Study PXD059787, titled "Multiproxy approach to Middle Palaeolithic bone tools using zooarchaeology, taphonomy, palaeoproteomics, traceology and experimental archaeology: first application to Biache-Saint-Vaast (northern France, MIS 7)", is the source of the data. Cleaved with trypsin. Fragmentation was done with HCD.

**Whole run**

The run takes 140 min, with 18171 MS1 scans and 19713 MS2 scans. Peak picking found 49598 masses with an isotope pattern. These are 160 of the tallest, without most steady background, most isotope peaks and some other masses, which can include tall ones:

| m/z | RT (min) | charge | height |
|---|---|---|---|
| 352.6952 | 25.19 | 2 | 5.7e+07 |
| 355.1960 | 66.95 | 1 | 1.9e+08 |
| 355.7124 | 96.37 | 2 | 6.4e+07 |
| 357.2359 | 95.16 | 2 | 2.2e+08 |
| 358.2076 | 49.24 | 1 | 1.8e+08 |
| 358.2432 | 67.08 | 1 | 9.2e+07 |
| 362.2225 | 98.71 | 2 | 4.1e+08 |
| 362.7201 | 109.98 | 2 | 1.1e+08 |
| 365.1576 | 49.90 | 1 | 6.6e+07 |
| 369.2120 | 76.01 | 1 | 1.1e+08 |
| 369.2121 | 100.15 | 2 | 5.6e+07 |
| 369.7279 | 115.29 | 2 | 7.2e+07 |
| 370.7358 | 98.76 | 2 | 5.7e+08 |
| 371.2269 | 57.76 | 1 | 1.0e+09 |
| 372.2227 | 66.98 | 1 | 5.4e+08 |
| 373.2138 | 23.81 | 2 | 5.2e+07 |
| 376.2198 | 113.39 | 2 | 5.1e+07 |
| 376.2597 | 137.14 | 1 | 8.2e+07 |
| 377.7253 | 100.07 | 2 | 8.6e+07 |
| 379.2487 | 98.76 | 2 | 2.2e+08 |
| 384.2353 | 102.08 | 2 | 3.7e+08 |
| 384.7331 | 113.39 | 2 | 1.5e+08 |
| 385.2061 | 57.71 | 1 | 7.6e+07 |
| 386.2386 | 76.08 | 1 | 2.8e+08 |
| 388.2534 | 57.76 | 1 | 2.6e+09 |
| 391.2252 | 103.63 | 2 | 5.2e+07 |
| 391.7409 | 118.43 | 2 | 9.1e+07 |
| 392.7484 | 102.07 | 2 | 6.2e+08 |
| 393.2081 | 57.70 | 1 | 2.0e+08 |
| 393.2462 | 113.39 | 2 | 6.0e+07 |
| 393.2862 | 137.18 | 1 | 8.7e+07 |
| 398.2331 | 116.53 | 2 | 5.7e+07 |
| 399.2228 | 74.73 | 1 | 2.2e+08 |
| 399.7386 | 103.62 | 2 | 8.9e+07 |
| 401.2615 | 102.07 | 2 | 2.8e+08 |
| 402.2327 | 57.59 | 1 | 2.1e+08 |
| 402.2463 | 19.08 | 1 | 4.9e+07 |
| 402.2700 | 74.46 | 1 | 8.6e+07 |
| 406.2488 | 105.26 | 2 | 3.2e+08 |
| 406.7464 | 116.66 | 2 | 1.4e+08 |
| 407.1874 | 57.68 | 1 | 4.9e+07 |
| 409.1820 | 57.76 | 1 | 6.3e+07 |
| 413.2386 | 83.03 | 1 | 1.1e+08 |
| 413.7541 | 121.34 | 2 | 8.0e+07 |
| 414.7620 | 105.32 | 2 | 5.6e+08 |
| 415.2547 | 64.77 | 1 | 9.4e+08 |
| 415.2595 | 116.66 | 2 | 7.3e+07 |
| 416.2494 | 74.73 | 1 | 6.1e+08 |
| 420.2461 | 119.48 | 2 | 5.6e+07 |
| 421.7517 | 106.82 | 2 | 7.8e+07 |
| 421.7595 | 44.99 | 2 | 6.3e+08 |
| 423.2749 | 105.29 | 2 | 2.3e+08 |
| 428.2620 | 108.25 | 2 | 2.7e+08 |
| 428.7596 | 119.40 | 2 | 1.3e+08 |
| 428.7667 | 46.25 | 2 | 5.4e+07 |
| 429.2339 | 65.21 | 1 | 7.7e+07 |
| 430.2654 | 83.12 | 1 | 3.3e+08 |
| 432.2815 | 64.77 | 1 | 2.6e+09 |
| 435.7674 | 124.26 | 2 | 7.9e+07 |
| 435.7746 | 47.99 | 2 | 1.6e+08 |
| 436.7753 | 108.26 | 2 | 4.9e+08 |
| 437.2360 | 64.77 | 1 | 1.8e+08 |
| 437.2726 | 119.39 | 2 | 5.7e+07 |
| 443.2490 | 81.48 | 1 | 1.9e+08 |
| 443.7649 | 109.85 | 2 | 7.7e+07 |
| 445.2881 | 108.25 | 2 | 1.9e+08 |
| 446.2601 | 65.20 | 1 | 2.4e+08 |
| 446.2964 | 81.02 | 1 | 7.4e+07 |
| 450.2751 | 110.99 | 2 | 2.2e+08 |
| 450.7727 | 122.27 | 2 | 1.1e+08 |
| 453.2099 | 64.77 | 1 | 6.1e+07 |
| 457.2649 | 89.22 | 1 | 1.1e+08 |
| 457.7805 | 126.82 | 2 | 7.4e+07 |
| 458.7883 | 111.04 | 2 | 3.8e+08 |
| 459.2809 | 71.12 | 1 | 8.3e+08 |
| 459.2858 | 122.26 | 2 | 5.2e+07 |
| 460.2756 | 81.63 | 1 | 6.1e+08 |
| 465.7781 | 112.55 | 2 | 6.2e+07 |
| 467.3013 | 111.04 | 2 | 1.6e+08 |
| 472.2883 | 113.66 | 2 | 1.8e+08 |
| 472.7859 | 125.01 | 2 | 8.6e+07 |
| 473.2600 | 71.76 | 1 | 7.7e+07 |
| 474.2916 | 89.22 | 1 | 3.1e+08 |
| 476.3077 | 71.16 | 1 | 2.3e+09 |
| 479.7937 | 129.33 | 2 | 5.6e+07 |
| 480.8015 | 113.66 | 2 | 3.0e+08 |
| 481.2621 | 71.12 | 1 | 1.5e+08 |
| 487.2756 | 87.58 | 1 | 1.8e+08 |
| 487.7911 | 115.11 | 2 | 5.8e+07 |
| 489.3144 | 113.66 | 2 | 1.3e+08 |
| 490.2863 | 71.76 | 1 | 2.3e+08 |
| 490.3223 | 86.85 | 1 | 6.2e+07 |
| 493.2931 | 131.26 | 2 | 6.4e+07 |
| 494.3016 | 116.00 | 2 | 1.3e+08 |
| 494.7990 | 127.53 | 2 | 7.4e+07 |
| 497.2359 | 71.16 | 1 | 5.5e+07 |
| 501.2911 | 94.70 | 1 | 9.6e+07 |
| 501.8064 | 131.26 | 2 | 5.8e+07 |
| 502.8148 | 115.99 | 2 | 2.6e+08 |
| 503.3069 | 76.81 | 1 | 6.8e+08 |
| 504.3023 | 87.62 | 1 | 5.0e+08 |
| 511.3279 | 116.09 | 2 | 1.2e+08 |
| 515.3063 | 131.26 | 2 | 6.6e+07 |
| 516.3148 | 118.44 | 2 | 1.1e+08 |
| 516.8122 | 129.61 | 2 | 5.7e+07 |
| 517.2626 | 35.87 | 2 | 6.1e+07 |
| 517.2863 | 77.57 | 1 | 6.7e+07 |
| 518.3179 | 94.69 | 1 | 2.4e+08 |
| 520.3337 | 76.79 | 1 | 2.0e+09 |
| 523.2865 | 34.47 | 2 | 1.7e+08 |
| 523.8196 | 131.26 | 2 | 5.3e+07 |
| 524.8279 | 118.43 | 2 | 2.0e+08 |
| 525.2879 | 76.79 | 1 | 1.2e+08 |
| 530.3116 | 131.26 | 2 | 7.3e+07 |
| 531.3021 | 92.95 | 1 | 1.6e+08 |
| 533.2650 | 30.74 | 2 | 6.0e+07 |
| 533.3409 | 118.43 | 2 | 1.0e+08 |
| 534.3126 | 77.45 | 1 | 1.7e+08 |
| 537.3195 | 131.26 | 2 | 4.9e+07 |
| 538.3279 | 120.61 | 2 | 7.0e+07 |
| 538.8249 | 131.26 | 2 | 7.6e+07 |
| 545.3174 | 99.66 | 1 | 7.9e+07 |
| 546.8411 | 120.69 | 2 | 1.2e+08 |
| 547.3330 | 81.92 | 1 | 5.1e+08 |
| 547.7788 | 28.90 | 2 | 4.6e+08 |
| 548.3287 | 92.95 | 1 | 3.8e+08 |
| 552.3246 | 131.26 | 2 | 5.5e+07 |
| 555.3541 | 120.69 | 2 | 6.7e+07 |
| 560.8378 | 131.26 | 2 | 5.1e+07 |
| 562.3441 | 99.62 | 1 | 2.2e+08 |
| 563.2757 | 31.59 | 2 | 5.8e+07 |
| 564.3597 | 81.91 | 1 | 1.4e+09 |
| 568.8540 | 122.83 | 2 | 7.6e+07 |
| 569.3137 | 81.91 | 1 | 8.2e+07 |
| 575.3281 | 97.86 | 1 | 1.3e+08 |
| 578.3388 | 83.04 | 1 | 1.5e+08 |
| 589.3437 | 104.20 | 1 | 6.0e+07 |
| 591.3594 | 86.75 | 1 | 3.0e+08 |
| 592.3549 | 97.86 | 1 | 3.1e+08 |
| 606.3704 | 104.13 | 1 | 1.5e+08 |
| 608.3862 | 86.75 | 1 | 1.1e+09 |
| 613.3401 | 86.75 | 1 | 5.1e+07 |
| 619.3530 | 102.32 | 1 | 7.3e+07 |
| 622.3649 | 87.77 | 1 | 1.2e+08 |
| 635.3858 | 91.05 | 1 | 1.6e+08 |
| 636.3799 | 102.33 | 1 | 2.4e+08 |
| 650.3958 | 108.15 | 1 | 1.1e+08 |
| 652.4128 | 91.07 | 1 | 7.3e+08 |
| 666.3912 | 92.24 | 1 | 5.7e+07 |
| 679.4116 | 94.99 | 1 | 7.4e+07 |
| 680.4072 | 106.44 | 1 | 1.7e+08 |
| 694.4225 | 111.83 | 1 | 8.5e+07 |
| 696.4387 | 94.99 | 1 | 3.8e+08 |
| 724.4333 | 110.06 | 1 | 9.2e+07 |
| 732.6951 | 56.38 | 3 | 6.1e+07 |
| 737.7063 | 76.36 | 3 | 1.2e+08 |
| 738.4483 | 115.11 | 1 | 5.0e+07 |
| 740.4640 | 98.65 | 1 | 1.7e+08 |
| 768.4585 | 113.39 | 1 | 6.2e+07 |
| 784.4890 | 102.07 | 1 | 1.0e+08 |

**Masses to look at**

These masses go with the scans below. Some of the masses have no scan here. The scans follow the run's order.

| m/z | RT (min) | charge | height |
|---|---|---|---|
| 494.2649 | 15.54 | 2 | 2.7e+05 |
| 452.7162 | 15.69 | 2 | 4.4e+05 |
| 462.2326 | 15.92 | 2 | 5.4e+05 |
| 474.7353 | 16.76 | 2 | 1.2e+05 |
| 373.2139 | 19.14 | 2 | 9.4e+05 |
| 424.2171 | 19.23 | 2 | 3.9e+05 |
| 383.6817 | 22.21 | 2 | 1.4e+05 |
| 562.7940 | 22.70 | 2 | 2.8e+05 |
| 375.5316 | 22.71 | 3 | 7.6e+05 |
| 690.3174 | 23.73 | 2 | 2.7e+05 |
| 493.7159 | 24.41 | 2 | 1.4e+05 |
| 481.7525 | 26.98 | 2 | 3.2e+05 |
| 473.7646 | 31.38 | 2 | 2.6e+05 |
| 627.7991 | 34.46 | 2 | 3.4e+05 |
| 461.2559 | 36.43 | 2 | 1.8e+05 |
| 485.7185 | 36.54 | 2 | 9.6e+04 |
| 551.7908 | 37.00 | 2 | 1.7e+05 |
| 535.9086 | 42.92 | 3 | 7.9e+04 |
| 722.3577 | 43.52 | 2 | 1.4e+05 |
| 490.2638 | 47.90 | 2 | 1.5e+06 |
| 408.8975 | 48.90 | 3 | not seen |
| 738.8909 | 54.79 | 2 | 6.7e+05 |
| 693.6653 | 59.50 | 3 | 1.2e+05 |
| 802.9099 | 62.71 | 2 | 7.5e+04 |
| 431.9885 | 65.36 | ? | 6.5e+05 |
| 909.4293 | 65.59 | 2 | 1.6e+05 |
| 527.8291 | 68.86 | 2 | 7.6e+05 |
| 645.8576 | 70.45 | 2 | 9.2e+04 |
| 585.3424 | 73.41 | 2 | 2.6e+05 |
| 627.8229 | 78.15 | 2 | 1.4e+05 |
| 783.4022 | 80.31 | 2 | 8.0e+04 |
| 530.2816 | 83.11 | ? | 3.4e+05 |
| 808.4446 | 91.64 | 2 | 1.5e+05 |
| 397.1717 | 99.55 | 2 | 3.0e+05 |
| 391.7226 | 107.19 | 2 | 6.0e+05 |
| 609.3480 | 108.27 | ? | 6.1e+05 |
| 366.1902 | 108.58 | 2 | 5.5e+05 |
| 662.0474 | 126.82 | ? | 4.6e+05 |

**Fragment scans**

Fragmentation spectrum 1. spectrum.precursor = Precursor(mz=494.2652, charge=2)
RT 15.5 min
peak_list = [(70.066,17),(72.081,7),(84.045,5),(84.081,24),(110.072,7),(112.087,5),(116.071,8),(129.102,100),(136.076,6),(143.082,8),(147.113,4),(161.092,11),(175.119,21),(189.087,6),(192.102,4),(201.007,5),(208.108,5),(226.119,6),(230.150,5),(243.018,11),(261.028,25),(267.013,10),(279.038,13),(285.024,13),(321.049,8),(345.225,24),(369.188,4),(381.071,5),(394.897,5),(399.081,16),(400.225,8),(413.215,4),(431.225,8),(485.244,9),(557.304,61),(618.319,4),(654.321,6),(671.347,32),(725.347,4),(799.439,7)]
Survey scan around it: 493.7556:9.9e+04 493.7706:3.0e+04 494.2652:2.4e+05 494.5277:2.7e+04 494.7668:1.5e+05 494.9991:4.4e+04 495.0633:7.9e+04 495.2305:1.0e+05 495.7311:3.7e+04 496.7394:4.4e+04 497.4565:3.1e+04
Top candidate: STKNPDVAR
Probability: 99%
Peak labels: 557.30 = y5 | 671.35 = y6 | 345.23 = y3 | 84.08 = imm K-17 | 175.12 = y1 | 70.07 = imm P | 161.09 = a2 | 431.23 = b4 | 400.23 = y7(2+) | 799.44 = y7 | 72.08 = imm V | 189.09 = b2 | 654.32 = y6-17 | 230.15 = internal TK | 112.09 = imm R-17 | 725.35 = b7-17 | 413.22 = b4-18

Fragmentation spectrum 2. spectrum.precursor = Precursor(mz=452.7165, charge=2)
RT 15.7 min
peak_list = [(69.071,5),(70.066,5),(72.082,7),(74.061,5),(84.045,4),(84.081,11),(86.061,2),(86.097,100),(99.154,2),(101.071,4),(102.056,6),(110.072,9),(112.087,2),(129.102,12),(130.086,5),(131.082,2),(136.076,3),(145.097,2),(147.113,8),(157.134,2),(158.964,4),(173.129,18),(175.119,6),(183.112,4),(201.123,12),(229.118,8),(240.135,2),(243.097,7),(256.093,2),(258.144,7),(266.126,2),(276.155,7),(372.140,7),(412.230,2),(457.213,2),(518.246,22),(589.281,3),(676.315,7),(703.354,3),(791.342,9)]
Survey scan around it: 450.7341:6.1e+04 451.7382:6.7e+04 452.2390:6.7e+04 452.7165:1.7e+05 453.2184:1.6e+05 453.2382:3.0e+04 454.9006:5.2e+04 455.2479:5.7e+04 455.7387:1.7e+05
Top candidate: IDSAP(+15.99)EEK
Probability: 70%
Peak labels: 86.10 = imm L/I | 518.25 = y4 | 129.10 = y1-18 | 201.12 = a2 | 84.08 = imm K-17 | 791.34 = y7 | 229.12 = b2 | 147.11 = y1 | 276.16 = y2 | 676.32 = y6 | 258.14 = y2-18 | 372.14 = internal P(+15.99)EE | 243.10 = internal P(+15.99)E | 102.06 = imm E | 130.09 = y1-17 | 70.07 = imm P | 84.05 = imm E-18 | 589.28 = y5

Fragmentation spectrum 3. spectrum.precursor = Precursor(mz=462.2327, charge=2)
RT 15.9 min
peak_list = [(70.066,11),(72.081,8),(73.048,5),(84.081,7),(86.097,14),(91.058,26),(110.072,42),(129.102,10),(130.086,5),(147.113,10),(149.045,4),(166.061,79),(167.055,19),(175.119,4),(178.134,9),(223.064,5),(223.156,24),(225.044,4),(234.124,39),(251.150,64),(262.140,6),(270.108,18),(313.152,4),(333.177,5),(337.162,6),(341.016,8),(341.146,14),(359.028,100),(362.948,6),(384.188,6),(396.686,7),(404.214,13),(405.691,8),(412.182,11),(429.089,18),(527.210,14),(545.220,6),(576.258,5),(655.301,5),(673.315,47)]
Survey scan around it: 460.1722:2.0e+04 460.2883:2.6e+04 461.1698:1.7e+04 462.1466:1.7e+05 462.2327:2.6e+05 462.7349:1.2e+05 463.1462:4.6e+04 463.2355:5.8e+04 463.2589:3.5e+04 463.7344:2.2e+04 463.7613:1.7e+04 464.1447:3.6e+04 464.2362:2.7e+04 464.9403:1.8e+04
Top candidate: IHPGDAADK
Probability: 99%
Peak labels: 251.15 = b2 | 673.32 = y7 | 110.07 = imm H | 223.16 = a2 | 270.11 = internal PGD | 527.21 = internal PGDAAD | 86.10 = imm L/I | 341.15 = internal PGDA | 404.21 = y4 | 412.18 = internal PGDAA | 70.07 = imm P | 147.11 = y1 | 129.10 = y1-18 | 405.69 = y8(2+) | 84.08 = imm K-17 | 396.69 = y8-18(2+) | 337.16 = y7(2+) | 262.14 = y2 | 333.18 = y3 | 130.09 = y1-17 | 576.26 = y6 | 655.30 = y7-18

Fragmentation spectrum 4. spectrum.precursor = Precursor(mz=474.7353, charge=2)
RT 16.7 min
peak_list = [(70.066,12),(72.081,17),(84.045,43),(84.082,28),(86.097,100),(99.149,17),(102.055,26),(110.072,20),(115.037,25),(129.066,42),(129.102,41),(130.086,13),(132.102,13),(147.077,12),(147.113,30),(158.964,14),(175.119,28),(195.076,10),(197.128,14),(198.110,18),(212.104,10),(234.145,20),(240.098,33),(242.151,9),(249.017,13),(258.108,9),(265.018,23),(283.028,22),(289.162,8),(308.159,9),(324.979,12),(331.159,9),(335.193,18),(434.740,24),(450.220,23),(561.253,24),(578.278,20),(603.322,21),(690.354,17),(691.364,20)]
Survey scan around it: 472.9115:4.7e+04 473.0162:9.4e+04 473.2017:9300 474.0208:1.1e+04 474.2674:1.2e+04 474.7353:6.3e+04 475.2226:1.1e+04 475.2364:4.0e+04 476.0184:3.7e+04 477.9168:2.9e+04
Top candidate: EQIQDTSK
Probability: 99%
Peak labels: 86.10 = imm L/I | 84.05 = imm E-18 | 129.10 = y1-18 | 240.10 = b2-18 | 147.11 = y1 | 84.08 = imm K-17 | 102.06 = a1 | 561.25 = y5-17 | 450.22 = y4 | 691.36 = y6 | 578.28 = y5 | 234.15 = y2 | 335.19 = y3 | 130.09 = y1-17 | 258.11 = b2

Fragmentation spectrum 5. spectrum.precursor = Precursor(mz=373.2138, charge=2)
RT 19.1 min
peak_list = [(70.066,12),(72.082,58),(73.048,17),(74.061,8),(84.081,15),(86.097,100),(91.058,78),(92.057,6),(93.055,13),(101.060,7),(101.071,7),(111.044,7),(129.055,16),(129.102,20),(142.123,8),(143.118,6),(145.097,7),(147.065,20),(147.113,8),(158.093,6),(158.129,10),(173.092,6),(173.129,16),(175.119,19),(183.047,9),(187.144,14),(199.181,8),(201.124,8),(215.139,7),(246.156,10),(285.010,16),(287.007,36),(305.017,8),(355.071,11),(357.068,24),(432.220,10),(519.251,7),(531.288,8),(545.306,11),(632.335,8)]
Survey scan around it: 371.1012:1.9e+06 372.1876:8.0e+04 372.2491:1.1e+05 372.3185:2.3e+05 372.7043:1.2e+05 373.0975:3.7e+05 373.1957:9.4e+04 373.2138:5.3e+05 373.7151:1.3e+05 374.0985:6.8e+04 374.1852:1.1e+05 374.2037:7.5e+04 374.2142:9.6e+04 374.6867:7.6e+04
Top candidate: unknown

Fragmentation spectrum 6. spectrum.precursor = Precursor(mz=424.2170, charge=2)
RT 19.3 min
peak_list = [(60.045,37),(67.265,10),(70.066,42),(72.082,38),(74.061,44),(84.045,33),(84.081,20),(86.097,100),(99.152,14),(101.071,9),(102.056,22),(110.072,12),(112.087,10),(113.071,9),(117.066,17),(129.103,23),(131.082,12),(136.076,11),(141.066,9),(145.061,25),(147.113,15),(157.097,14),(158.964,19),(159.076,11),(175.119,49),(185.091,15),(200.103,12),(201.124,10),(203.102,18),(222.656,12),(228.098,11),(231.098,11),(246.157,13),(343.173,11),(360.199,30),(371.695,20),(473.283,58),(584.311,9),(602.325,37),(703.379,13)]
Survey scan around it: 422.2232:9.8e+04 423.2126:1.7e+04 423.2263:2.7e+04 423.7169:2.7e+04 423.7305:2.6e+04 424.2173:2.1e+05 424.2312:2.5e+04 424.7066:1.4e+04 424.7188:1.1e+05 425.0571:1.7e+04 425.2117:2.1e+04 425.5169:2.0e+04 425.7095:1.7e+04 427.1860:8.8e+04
Top candidate: SGTELNAR
Probability: 99%
Peak labels: 86.10 = imm L/I | 473.28 = y4 | 175.12 = y1 | 74.06 = imm T | 60.05 = a1 | 602.33 = y5 | 84.05 = imm E-18 | 360.20 = y3 | 145.06 = b2 | 102.06 = imm E | 371.70 = y7-18(2+) | 203.10 = internal TE-28 | 117.07 = a2 | 246.16 = y2 | 703.38 = y6 | 131.08 = internal GT-28 | 343.17 = y3-17 | 231.10 = internal TE | 159.08 = internal GT | 228.10 = b3-18 | 112.09 = imm R-17 | 584.31 = y5-18 | 141.07 = internal GT-18

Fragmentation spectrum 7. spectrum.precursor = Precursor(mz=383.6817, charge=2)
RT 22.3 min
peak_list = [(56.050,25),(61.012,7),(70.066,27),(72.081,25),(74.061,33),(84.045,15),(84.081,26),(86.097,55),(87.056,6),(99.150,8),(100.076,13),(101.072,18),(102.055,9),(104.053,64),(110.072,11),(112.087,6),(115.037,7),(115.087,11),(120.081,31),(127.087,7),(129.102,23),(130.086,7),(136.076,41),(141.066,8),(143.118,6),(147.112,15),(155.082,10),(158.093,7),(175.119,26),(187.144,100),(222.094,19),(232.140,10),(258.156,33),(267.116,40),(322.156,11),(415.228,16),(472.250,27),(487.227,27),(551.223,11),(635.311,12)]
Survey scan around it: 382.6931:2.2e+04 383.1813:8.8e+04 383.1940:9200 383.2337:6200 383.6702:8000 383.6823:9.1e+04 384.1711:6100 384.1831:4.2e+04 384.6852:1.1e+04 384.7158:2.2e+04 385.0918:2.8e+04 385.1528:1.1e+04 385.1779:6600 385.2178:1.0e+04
Top candidate: MYGPGGGK
Probability: 99%
Peak labels: 104.05 = imm M | 136.08 = imm Y | 267.12 = a2 | 472.25 = y6 | 70.07 = imm P | 84.08 = imm K-17 | 129.10 = y1-18 | 415.23 = y5 | 147.11 = y1 | 635.31 = y7 | 130.09 = y1-17

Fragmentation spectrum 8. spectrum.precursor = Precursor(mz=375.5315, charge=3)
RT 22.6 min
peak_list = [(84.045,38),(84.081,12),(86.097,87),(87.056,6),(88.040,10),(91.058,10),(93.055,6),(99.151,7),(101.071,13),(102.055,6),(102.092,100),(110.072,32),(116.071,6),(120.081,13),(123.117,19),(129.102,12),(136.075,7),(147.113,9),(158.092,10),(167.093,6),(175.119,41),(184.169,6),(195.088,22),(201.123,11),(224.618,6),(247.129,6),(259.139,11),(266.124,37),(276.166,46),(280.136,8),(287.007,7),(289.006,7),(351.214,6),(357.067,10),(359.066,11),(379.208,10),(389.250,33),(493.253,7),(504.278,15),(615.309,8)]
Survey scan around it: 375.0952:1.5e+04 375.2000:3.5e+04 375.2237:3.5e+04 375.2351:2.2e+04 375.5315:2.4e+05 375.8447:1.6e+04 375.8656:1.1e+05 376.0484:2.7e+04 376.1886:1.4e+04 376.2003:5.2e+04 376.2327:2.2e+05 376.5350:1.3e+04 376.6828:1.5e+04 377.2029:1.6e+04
Top candidate: AGHINQDLTR
Probability: 99%
Peak labels: 86.10 = imm L/I | 276.17 = y2 | 175.12 = y1 | 84.05 = imm Q-17 | 266.12 = b3 | 389.25 = y3 | 110.07 = imm H | 195.09 = internal GH | 504.28 = y4 | 101.07 = a2 | 259.14 = y2-17 | 88.04 = imm D | 158.09 = y1-17 | 379.21 = b4 | 615.31 = y5-17 | 493.25 = b5 | 87.06 = imm N | 167.09 = internal GH-28 | 247.13 = b5(2+) | 351.21 = a4

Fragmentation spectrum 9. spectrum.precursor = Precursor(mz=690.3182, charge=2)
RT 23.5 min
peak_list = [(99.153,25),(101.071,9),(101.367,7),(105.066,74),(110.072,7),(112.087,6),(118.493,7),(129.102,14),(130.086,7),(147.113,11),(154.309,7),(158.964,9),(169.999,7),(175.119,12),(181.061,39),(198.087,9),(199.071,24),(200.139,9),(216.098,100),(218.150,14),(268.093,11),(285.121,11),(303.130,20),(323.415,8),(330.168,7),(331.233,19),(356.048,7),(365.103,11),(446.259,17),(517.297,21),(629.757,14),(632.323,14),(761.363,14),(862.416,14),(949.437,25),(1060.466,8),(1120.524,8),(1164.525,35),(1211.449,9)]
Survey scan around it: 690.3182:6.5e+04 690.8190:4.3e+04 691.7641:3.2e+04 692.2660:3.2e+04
Top candidate: SQSQSTEDADLAK
Probability: 99%
Peak labels: 216.10 = b2 | 1164.53 = y11 | 949.44 = y9 | 199.07 = b2-17 | 517.30 = y5 | 303.13 = b3 | 331.23 = y3 | 446.26 = y4 | 129.10 = y1-18 | 632.32 = y6 | 761.36 = y7 | 862.42 = y8 | 218.15 = y2 | 285.12 = b3-18 | 147.11 = y1 | 198.09 = b2-18 | 101.07 = imm Q | 200.14 = y2-18 | 1060.47 = y10-17 | 130.09 = y1-17

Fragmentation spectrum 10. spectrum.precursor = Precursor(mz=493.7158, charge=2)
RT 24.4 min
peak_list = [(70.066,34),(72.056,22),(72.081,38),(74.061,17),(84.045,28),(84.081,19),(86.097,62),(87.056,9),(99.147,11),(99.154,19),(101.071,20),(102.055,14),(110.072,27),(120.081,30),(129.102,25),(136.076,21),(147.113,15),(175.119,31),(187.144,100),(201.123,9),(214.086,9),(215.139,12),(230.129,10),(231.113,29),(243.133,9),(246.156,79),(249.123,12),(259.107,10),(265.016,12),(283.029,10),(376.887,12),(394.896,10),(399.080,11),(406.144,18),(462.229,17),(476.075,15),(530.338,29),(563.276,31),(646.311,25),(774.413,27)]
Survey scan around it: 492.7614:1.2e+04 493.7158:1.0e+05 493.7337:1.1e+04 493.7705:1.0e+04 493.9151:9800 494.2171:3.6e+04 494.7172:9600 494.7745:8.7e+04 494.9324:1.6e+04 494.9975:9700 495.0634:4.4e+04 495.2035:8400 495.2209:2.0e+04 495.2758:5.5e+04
Top candidate: EFM(+15.99)TTDAR
Probability: 99%
Peak labels: 246.16 = y2 | 563.28 = y5 | 175.12 = y1 | 120.08 = imm F | 84.05 = imm E-18 | 646.31 = y6-64 | 406.14 = b3-18 | 462.23 = y4 | 74.06 = imm T | 102.06 = a1 | 249.12 = a2 | 259.11 = b2-18

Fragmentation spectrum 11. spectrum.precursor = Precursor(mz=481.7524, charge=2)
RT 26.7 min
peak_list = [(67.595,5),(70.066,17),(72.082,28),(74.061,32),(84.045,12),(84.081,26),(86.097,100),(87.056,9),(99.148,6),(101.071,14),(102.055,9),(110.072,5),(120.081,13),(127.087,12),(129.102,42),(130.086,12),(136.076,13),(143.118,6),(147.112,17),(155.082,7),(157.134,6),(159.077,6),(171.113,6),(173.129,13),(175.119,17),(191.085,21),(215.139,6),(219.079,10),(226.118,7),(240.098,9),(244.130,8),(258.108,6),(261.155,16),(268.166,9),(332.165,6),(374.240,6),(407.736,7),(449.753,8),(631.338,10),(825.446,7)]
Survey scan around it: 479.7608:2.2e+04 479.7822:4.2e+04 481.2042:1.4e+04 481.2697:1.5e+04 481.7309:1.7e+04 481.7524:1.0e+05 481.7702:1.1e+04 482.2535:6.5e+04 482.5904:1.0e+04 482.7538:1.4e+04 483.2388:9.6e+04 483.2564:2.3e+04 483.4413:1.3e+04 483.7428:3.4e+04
Top candidate: M(+15.99)AIEQINK
Probability: 99%
Peak labels: 86.10 = imm L/I | 129.10 = y1-18 | 84.08 = imm K-17 | 191.09 = a2 | 147.11 = y1 | 261.16 = y2 | 101.07 = imm Q | 130.09 = y1-17 | 84.05 = imm E-18 | 219.08 = b2 | 631.34 = y5 | 268.17 = b3-64 | 102.06 = imm E | 87.06 = imm N | 449.75 = precursor-64(2+) | 244.13 = y2-17 | 155.08 = b2-64 | 332.17 = b3 | 374.24 = y3

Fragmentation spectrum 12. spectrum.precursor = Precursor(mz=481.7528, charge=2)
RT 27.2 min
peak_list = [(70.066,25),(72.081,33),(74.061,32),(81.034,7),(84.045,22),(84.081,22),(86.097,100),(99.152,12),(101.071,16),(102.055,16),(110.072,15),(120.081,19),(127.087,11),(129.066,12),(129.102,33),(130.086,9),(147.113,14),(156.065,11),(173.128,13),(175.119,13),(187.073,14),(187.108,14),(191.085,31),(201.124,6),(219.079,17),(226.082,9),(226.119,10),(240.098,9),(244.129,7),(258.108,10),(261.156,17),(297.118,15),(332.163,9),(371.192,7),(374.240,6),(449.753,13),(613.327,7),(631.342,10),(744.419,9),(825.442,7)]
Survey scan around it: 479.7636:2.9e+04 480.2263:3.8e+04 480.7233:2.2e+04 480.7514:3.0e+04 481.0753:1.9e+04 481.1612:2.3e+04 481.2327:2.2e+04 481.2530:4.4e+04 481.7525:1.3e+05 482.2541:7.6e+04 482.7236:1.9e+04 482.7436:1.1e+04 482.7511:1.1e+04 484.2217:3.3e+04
Same precursor as scan 11. The peaks in common include that scan's b2, b3, y1, y2, y3 and y5.
Top candidate: M(+15.99)AIEQINK
Probability: 99%
Peak labels: 86.10 = imm L/I | 129.10 = y1-18 | 191.09 = a2 | 84.08 = imm K-17 | 84.05 = imm E-18 | 219.08 = b2 | 261.16 = y2 | 102.06 = imm E | 101.07 = imm Q | 147.11 = y1 | 449.75 = precursor-64(2+) | 631.34 = y5 | 130.09 = y1-17 | 332.16 = b3 | 744.42 = y6 | 613.33 = y5-18 | 371.19 = internal IEQ | 244.13 = y2-17 | 374.24 = y3

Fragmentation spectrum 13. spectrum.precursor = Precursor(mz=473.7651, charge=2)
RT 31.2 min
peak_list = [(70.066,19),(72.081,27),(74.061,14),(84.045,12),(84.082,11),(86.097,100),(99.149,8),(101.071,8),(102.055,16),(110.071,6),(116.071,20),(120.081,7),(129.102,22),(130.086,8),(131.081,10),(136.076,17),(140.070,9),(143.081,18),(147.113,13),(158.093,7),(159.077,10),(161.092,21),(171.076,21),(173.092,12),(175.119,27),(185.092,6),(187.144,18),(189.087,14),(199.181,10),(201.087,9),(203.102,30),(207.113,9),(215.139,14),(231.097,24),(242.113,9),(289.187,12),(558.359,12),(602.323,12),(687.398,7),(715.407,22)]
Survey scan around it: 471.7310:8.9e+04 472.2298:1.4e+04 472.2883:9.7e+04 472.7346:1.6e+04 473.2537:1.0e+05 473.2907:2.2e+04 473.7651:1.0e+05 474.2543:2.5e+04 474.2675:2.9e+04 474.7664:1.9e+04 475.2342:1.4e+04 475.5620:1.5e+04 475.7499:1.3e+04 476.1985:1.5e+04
Top candidate: STAEGLVAAK
Probability: 99%
Peak labels: 86.10 = imm L/I | 72.08 = imm V | 129.10 = y1-18 | 171.08 = b2-18 | 161.09 = a2 | 102.06 = imm E | 74.06 = imm T | 189.09 = b2 | 147.11 = y1 | 289.19 = y3 | 84.05 = imm E-18 | 558.36 = y6 | 84.08 = imm K-17 | 242.11 = b3-18 | 130.09 = y1-17 | 687.40 = y7

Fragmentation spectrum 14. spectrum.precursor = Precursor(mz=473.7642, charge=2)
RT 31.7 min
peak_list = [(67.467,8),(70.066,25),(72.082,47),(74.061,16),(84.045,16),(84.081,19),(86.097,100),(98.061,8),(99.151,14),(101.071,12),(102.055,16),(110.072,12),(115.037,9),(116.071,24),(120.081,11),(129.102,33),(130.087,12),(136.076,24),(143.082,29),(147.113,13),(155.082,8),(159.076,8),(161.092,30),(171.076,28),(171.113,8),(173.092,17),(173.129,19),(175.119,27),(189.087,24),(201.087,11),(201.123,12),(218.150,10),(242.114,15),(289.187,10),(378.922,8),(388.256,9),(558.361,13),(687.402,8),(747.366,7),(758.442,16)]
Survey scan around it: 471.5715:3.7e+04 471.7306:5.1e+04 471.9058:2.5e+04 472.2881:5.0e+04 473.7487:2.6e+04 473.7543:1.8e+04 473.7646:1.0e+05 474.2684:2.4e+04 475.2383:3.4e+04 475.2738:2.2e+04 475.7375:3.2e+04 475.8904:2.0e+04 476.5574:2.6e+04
Same precursor as scan 13. Recurring here: that scan's b2, y1, y3, y6 and y7.
Top candidate: STAEGLVAAK
Probability: 99%
Peak labels: 86.10 = imm L/I | 72.08 = imm V | 129.10 = y1-18 | 161.09 = a2 | 143.08 = internal AA | 171.08 = b2-18 | 189.09 = b2 | 84.08 = imm K-17 | 173.09 = internal TA | 74.06 = imm T | 84.05 = imm E-18 | 758.44 = y8 | 102.06 = imm E | 242.11 = b3-18 | 558.36 = y6 | 147.11 = y1 | 201.12 = y2-17 | 130.09 = y1-17 | 201.09 = internal AE | 218.15 = y2 | 289.19 = y3 | 388.26 = y4 | 687.40 = y7 | 155.08 = internal TA-18 | 171.11 = internal GL

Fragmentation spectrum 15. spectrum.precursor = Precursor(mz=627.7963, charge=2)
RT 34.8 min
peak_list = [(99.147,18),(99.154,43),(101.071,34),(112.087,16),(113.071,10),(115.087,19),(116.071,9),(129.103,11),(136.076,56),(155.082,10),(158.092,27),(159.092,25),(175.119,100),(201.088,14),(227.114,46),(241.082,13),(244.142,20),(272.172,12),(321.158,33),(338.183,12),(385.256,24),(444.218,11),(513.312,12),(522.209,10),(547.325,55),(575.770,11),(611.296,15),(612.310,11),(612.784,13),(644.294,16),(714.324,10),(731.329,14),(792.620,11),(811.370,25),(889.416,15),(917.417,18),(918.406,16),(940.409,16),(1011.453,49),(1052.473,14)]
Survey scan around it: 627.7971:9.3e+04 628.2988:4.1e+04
Top candidate: SRAEAESWYR
Probability: 99%
Peak labels: 175.12 = y1 | 136.08 = imm Y | 1011.45 = y8 | 227.11 = b2-17 | 321.16 = y2-17 | 158.09 = y1-17 | 811.37 = y6 | 159.09 = imm W | 244.14 = b2 | 917.42 = b8 | 112.09 = imm R-17 | 940.41 = y7 | 644.29 = b6 | 889.42 = a8 | 611.30 = y4 | 731.33 = b7 | 201.09 = internal AE | 338.18 = y2 | 444.22 = b4 | 575.77 = y9-17(2+)

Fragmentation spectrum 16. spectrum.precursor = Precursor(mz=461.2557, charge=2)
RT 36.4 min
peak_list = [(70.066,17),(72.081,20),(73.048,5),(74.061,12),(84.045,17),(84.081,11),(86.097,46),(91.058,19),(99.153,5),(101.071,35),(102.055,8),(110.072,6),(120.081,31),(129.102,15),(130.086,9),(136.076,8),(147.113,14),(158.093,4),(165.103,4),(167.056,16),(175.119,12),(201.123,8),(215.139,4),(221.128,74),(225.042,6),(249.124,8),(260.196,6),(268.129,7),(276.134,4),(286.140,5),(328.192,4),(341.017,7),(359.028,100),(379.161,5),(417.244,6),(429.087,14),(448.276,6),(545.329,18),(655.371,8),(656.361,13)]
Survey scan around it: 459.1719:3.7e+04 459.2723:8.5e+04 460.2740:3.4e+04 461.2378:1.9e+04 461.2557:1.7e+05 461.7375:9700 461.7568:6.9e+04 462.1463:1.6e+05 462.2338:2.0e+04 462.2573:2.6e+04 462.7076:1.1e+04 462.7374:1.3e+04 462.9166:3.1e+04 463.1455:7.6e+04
Top candidate: TFQPSTLK
Probability: 45%
Not ruled out: TFQPSTIK, 45%
The sequence fits with Ile and with Leu.
Peak labels for the leading candidate: 221.13 = a2 | 86.10 = imm L/I | 101.07 = imm Q | 120.08 = imm F | 545.33 = y5 | 84.05 = imm Q-17 | 70.07 = imm P | 129.10 = y1-18 | 147.11 = y1 | 656.36 = y6-17 | 74.06 = a1 | 84.08 = imm K-17 | 130.09 = y1-17 | 249.12 = b2 | 655.37 = y6-18 | 268.13 = internal PST-18 | 448.28 = y4 | 260.20 = y2 | 286.14 = internal PST | 215.14 = internal TL | 328.19 = y6-18(2+) | 276.13 = internal FQ

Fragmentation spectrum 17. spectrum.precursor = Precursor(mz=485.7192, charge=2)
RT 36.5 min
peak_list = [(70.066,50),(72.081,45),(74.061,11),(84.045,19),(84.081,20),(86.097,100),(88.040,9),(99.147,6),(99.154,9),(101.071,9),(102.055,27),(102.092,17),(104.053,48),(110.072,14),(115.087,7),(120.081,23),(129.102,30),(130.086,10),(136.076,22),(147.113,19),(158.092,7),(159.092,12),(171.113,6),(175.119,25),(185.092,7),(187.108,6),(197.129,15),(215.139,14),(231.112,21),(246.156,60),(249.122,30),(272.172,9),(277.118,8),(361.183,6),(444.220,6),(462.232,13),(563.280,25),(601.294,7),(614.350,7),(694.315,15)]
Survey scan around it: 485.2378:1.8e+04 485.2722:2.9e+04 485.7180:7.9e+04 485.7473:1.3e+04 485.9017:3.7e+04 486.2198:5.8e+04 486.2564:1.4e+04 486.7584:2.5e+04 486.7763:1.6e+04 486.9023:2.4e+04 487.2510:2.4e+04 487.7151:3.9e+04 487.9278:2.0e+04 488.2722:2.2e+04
Against scan 10, the neutral mass is about 15.99 Da lighter. Recurring here: that scan's y1, y2, y4 and y5.
Top candidate: EFMTTDAR
Probability: 99%
Peak labels: 246.16 = y2 | 104.05 = imm M | 249.12 = a2 | 102.06 = a1 | 563.28 = y5 | 175.12 = y1 | 120.08 = imm F | 84.05 = imm E-18 | 694.32 = y6 | 462.23 = y4 | 74.06 = imm T | 88.04 = imm D | 277.12 = b2 | 158.09 = y1-17 | 444.22 = y4-18 | 361.18 = y3

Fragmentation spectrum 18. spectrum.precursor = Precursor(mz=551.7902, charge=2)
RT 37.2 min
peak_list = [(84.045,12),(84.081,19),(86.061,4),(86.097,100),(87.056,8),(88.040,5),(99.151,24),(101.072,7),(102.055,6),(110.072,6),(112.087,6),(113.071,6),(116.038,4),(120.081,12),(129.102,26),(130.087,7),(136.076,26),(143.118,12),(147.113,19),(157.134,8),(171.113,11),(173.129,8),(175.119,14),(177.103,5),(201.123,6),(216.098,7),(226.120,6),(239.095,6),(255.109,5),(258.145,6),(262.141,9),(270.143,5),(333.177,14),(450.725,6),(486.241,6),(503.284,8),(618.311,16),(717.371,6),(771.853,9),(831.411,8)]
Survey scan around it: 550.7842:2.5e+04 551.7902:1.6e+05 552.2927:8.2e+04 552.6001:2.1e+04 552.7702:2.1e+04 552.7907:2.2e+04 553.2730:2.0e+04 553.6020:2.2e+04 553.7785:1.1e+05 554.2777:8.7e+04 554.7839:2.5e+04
Top candidate: LGTNVDAVADK
Probability: 99%
Peak labels: 86.10 = imm L/I | 129.10 = y1-18 | 147.11 = y1 | 84.08 = imm K-17 | 618.31 = y6 | 333.18 = y3 | 143.12 = a2 | 171.11 = b2 | 262.14 = y2 | 503.28 = y5 | 831.41 = y8 | 87.06 = imm N | 216.10 = internal TN | 130.09 = y1-17 | 486.24 = y10-18(2+) | 717.37 = y7 | 88.04 = imm D

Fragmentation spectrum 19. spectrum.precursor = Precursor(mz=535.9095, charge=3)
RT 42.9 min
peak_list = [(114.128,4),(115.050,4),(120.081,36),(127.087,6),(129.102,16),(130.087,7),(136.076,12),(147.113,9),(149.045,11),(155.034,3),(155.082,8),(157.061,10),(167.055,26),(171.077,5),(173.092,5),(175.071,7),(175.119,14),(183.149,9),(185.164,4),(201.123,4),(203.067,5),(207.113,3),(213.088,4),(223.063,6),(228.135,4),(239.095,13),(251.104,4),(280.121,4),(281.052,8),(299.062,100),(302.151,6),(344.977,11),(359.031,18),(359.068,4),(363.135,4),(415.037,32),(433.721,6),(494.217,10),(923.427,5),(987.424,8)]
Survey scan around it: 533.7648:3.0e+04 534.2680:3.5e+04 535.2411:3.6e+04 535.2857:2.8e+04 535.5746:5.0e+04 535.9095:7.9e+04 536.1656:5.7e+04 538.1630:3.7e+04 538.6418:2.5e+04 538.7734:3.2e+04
Top candidate: SDFGPLPDQSM(+15.99)HEK with an M+2 precursor
Probability: 45%
Not ruled out: SDFGPLP(+15.99)DQSMHEK with an M+2 precursor, 10%
Positional isomers that this scan does not fully resolve.
Peak labels for the leading candidate: 120.08 = imm F | 129.10 = y1-18 | 494.22 = y8(2+) | 147.11 = y1 | 987.42 = y8 | 175.07 = a2 | 130.09 = y1-17 | 923.43 = y8-64 | 203.07 = b2 | 207.11 = y3(2+)

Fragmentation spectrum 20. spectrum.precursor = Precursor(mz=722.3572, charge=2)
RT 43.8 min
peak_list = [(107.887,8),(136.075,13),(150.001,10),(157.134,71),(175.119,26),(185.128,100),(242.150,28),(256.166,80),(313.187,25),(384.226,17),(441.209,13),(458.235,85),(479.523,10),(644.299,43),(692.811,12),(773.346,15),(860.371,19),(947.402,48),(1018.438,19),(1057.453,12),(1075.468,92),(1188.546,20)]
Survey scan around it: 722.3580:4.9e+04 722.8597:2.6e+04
Top candidate: LAAALGSGEESGEPR
Probability: 80%
Not ruled out: LAALAGSGEESGEPR, 10%
These differ by one swap of neighbours.
Peak labels for the leading candidate: 185.13 = b2 | 458.24 = y4 | 256.17 = b3 | 157.13 = a2 | 947.40 = y9 | 242.15 = internal ALG | 175.12 = y1 | 313.19 = internal AALG | 1188.55 = y12 | 860.37 = y8 | 441.21 = y4-17

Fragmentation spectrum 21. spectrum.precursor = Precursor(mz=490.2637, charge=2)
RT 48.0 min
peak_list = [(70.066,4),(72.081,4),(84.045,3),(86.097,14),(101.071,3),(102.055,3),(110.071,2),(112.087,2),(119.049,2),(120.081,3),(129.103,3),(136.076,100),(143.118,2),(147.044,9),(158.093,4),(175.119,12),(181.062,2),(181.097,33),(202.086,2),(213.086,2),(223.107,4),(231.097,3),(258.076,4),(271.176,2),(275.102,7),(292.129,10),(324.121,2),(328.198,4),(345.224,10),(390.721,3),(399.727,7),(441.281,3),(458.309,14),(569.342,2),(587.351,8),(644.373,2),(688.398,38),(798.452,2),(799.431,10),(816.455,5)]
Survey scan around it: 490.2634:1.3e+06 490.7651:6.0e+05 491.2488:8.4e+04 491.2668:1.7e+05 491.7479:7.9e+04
Top candidate: YQTELGLR
Probability: 99%
Peak labels: 136.08 = imm Y | 688.40 = y6 | 86.10 = imm L/I | 458.31 = y4 | 175.12 = y1 | 292.13 = b2 | 345.22 = y3 | 799.43 = y7-17 | 587.35 = y5 | 275.10 = b2-17 | 399.73 = y7-18(2+) | 816.46 = y7 | 158.09 = y1-17 | 328.20 = y3-17 | 101.07 = imm Q | 84.05 = imm E-18 | 102.06 = imm E | 231.10 = internal TE | 441.28 = y4-17 | 798.45 = y7-18 | 213.09 = internal TE-18 | 569.34 = y5-18 | 271.18 = y2-17 | 112.09 = imm R-17

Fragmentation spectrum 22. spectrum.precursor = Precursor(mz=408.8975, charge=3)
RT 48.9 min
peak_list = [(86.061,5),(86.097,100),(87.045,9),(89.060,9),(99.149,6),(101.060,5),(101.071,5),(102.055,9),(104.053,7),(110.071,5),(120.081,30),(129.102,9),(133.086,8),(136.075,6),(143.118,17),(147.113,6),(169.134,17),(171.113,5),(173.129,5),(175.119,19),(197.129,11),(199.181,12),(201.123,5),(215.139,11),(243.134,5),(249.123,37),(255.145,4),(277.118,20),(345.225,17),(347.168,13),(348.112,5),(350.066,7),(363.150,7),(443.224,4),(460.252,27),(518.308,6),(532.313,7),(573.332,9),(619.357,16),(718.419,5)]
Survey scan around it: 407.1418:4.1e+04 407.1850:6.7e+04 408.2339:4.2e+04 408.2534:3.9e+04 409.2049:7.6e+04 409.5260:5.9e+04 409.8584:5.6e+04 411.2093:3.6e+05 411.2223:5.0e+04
Top candidate: LTTGYRINSAK with an M+1 precursor
Probability: 55%
Peak labels: 86.10 = imm L/I | 460.25 = b8(2+) | 215.14 = b2 | 197.13 = b2-18 | 129.10 = y1-18 | 532.31 = y5 | 136.08 = imm Y | 147.11 = y1 | 201.12 = y2-17

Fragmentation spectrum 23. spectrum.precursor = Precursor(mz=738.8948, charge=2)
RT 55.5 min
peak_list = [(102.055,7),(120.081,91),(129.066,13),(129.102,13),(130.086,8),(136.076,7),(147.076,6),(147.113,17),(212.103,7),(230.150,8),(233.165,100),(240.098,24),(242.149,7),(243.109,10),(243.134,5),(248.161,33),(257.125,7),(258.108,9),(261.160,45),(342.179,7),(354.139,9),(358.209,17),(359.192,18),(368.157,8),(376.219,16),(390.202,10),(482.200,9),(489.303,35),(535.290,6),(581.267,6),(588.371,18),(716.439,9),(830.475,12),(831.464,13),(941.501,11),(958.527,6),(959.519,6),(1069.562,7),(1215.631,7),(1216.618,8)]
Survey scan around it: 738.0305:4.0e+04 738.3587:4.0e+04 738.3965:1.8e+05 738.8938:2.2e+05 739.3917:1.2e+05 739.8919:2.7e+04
Top candidate: FLEQQNQVLQTK with an M+1 precursor
Probability: 90%
Peak labels: 233.17 = a2 | 120.08 = imm F | 261.16 = b2 | 489.30 = y4 | 248.16 = y2 | 240.10 = internal EQ-18 | 588.37 = y5 | 359.19 = y3-17 | 358.21 = y3-18 | 147.11 = y1 | 376.22 = y3 | 129.10 = y1-18 | 830.48 = y7 | 941.50 = y8-17 | 243.11 = internal QN | 390.20 = b3 | 258.11 = internal EQ | 230.15 = y2-18 | 130.09 = y1-17 | 257.13 = internal QQ | 1215.63 = y10 | 242.15 = internal LQ | 342.18 = internal NQV | 102.06 = imm E | 1069.56 = y9-17 | 535.29 = y9-17(2+) | 958.53 = y8 | 243.13 = internal LE

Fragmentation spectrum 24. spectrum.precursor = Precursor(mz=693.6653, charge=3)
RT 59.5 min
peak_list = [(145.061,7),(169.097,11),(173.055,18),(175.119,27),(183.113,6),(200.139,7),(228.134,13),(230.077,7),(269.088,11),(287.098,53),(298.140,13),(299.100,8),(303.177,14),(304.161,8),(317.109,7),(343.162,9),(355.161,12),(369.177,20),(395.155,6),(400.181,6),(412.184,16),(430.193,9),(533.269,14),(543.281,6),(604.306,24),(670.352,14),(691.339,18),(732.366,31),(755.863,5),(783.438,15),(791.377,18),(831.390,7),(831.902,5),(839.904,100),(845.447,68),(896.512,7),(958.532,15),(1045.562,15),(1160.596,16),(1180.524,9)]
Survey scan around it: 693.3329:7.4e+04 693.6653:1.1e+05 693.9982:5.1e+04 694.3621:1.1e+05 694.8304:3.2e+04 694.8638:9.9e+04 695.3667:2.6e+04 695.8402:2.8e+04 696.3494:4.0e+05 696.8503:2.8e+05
Top candidate: DGNIPAEAITYQEEESRR with an M+1 precursor
Probability: 90%
Peak labels: 839.90 = y14(2+) | 287.10 = b3 | 175.12 = y1 | 369.18 = internal PAEA | 173.06 = b2 | 791.38 = y13(2+) | 691.34 = y11(2+) | 298.14 = internal PAE | 228.13 = internal NI | 269.09 = b3-18 | 169.10 = internal PA | 1180.52 = y9-17 | 831.39 = y14-17(2+) | 200.14 = internal NI-28 | 145.06 = a2 | 400.18 = b4 | 755.86 = y12(2+)

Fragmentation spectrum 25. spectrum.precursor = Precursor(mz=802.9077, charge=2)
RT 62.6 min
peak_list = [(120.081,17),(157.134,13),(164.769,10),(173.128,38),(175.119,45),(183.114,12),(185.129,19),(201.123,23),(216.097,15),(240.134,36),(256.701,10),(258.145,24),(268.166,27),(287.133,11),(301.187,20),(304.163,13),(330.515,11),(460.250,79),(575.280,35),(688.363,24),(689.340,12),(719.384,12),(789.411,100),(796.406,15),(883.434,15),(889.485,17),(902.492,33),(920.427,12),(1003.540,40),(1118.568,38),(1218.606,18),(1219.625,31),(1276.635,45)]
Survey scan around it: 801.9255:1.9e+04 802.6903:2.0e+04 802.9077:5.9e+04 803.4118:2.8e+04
Top candidate: ISGAGTDTITIDGVER
Probability: 99%
Peak labels: 789.41 = y7 | 460.25 = y4 | 1276.64 = y12 | 175.12 = y1 | 1003.54 = y9 | 173.13 = a2 | 1118.57 = y10 | 240.13 = b3-18 | 575.28 = y5 | 902.49 = y8 | 1219.63 = y11 | 258.15 = b3 | 688.36 = y6 | 201.12 = b2 | 216.10 = internal SGA | 304.16 = y2 | 183.11 = b2-18 | 287.13 = y2-17

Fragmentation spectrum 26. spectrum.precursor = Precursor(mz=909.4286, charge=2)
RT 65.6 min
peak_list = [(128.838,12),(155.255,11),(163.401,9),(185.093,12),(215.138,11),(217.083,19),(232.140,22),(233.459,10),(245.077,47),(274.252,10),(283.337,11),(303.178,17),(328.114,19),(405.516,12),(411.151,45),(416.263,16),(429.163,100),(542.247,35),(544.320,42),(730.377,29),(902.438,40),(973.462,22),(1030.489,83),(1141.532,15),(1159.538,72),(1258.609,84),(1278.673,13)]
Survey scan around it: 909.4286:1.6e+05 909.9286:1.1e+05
Top candidate: DETTIVEGAGDADQIAGR
Probability: 99%
Peak labels: 429.16 = b4-18 | 1258.61 = y13 | 1030.49 = y11 | 1159.54 = y12 | 245.08 = b2 | 544.32 = y5 | 902.44 = y9 | 542.25 = b5-18 | 730.38 = y7 | 232.14 = y2 | 973.46 = b10 | 328.11 = b3-18 | 217.08 = a2 | 303.18 = y3 | 416.26 = y4 | 1141.53 = y12-18 | 215.14 = internal TI

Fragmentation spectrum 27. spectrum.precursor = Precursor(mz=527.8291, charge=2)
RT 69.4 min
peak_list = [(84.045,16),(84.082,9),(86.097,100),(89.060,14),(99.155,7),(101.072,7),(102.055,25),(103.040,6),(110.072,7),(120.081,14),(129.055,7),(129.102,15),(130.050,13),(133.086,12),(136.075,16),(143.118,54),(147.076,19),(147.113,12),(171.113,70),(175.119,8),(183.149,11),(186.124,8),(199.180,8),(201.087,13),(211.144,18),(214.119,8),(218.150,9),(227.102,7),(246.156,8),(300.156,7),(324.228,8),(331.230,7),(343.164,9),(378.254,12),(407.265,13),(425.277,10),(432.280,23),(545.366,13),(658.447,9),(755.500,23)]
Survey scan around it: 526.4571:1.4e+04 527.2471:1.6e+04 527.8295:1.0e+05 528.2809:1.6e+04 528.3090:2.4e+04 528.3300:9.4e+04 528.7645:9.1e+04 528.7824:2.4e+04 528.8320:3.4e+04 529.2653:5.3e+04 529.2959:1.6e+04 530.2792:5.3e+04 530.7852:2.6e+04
Top candidate: VAEPLITLAK
Probability: 99%
Peak labels: 86.10 = imm L/I | 171.11 = b2 | 143.12 = a2 | 102.06 = imm E | 755.50 = y7 | 432.28 = y4 | 211.14 = internal PL | 84.05 = imm E-18 | 129.10 = y1-18 | 201.09 = internal AE | 545.37 = y5 | 378.25 = y7(2+) | 147.11 = y1 | 183.15 = internal PL-28 | 425.28 = internal PLIT | 84.08 = imm K-17 | 218.15 = y2 | 658.45 = y6 | 324.23 = internal PLI | 331.23 = y3 | 227.10 = internal EP | 300.16 = b3

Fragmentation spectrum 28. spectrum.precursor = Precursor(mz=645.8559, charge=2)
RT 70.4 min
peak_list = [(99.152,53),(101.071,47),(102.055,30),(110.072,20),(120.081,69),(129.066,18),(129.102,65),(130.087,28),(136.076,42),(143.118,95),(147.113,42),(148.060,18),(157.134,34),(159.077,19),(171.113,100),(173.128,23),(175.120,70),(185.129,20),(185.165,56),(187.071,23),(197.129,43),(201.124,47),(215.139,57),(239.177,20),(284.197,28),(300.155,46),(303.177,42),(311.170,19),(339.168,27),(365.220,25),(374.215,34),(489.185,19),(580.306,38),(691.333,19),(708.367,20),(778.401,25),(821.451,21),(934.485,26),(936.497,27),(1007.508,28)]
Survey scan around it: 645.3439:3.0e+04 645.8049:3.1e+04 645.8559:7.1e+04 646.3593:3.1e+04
Top candidate: AVLADIQSGAFAK
Probability: 99%
Peak labels: 171.11 = b2 | 143.12 = a2 | 120.08 = imm F | 129.10 = y1-18 | 101.07 = imm Q | 201.12 = y2-17 | 300.16 = internal LAD | 147.11 = y1 | 580.31 = y6 | 284.20 = b3 | 130.09 = y1-17 | 1007.51 = y10 | 936.50 = y9 | 365.22 = y3 | 821.45 = y8 | 708.37 = y7 | 691.33 = y7-17

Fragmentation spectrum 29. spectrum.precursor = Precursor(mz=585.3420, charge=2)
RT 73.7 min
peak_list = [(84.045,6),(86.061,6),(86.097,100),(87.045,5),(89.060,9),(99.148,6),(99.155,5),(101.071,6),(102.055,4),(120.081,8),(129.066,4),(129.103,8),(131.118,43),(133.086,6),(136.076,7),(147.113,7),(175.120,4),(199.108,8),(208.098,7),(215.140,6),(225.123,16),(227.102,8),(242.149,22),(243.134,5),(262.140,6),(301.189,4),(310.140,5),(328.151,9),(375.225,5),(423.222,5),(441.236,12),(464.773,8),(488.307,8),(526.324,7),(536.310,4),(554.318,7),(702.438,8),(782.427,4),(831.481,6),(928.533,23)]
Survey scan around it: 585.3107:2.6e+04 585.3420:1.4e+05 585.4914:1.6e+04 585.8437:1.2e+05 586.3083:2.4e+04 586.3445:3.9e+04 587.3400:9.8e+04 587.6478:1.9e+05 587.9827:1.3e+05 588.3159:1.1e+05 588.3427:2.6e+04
Top candidate: LQPETLLLDK
Probability: 99%
Peak labels: 86.10 = imm L/I | 928.53 = y8 | 242.15 = b2 | 225.12 = b2-17 | 441.24 = internal PETL | 328.15 = internal PET | 464.77 = y8(2+) | 227.10 = internal PE | 199.11 = internal PE-28 | 129.10 = y1-18 | 488.31 = y4 | 702.44 = y6 | 147.11 = y1 | 554.32 = internal PETLL | 215.14 = internal TL | 262.14 = y2 | 831.48 = y7 | 84.05 = imm E-18 | 101.07 = imm Q | 310.14 = internal PET-18 | 375.23 = y3 | 102.06 = imm E

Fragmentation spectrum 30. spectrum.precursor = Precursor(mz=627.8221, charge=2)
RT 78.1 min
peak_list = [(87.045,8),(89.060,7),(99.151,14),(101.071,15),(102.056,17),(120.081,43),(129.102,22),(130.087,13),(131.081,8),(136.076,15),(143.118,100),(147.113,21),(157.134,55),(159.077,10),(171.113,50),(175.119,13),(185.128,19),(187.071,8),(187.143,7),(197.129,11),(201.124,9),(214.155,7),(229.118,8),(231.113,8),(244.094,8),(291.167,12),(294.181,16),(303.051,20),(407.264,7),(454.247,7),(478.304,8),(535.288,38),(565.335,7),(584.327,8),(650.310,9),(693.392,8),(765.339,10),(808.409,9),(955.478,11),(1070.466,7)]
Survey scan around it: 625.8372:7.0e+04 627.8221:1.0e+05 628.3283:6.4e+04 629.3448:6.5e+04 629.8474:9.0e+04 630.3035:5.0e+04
Top candidate: AVEFDQSALFK
Probability: 99%
Peak labels: 143.12 = a2 | 171.11 = b2 | 120.08 = imm F | 129.10 = y1-18 | 147.11 = y1 | 102.06 = imm E | 294.18 = y2 | 101.07 = imm Q | 130.09 = y1-17 | 955.48 = y8 | 159.08 = internal SA | 808.41 = y7 | 201.12 = internal VE-28 | 478.30 = y4 | 693.39 = y6 | 229.12 = internal VE | 131.08 = internal SA-28 | 244.09 = internal DQ | 407.26 = y3 | 565.34 = y5
Looks chimeric with: AITGFDDPFSGK, charge 2, m/z 627.80; its peaks: 185.13 = b2 | 291.17 = y3 | 535.29 = y5 | 650.31 = y6 | 765.34 = y7

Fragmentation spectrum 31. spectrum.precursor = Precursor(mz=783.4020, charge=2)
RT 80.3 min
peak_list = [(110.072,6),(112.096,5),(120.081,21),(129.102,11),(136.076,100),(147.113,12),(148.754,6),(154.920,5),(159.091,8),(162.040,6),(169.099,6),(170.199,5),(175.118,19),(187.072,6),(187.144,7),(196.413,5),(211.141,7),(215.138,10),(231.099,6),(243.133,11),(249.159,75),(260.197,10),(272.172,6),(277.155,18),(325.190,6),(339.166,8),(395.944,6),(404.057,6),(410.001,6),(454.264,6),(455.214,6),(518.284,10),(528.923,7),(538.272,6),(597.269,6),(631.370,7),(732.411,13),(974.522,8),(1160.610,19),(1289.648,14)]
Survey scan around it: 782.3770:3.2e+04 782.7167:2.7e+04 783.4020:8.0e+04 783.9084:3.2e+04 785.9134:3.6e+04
Top candidate: YLEGEELTIEEIK
Probability: 99%
Peak labels: 136.08 = imm Y | 249.16 = a2 | 1160.61 = y10 | 277.16 = b2 | 1289.65 = y11 | 732.41 = y6 | 147.11 = y1 | 243.13 = internal LE | 129.10 = y1-18 | 215.14 = internal LT | 260.20 = y2 | 518.28 = y4 | 631.37 = y5 | 187.14 = internal LT-28 | 187.07 = internal EG

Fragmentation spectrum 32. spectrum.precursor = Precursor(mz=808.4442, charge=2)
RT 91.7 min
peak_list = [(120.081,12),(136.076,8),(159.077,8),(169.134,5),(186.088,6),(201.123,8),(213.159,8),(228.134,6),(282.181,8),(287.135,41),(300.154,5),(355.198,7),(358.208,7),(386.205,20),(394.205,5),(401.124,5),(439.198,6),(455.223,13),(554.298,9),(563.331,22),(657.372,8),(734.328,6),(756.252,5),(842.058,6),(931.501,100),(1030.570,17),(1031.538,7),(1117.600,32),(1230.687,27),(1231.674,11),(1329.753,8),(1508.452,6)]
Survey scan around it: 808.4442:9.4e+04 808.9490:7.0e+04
Top candidate: TGQVLSVPVGDAFLGR
Probability: 90%
Peak labels: 931.50 = y9 | 287.14 = b3 | 1117.60 = y11 | 1230.69 = y12 | 563.33 = y5 | 386.21 = b4 | 1030.57 = y10 | 120.08 = imm F | 1329.75 = y13 | 201.12 = internal LS | 159.08 = b2 | 213.16 = internal VL | 358.21 = a4 | 228.13 = internal QV | 186.09 = internal GQ

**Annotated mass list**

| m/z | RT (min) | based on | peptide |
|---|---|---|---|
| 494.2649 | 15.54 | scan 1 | STKNPDVAR |
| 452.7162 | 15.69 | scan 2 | IDSAP(+15.99)EEK (uncertain) |
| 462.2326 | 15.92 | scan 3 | IHPGDAADK |
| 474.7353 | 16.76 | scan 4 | EQIQDTSK |
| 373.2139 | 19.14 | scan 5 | not assigned |
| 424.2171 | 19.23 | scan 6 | SGTELNAR |
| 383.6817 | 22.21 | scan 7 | MYGPGGGK |
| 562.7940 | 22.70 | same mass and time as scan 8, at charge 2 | AGHINQDLTR |
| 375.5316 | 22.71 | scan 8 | AGHINQDLTR |
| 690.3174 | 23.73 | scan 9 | SQSQSTEDADLAK |
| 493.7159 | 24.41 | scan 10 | EFM(+15.99)TTDAR |
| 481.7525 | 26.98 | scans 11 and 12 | M(+15.99)AIEQINK |
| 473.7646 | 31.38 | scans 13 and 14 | STAEGLVAAK |
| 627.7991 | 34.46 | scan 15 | SRAEAESWYR |
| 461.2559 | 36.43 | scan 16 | TFQPSTLK (I or L uncertain) |
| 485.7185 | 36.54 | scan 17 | EFMTTDAR |
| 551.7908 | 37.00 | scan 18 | LGTNVDAVADK |
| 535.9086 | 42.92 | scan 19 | SDFGPLPDQSM(+15.99)HEK with an M+2 precursor (only a guess) |
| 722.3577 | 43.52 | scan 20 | LAAALGSGEESGEPR (uncertain) |
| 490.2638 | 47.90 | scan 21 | YQTELGLR |
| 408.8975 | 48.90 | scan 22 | LTTGYRINSAK with an M+1 precursor (uncertain) |
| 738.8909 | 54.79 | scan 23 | FLEQQNQVLQTK with an M+1 precursor |
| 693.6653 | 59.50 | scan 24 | DGNIPAEAITYQEEESRR with an M+1 precursor |
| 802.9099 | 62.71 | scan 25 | ISGAGTDTITIDGVER |
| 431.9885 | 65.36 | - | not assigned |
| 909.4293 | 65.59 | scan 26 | DETTIVEGAGDADQIAGR |
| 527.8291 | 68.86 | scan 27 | VAEPLITLAK |
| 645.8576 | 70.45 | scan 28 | AVLADIQSGAFAK |
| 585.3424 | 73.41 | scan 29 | LQPETLLLDK |
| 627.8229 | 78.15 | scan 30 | AVEFDQSALFK |
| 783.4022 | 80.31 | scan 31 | YLEGEELTIEEIK |
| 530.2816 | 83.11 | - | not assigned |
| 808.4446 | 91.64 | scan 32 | TGQVLSVPVGDAFLGR |
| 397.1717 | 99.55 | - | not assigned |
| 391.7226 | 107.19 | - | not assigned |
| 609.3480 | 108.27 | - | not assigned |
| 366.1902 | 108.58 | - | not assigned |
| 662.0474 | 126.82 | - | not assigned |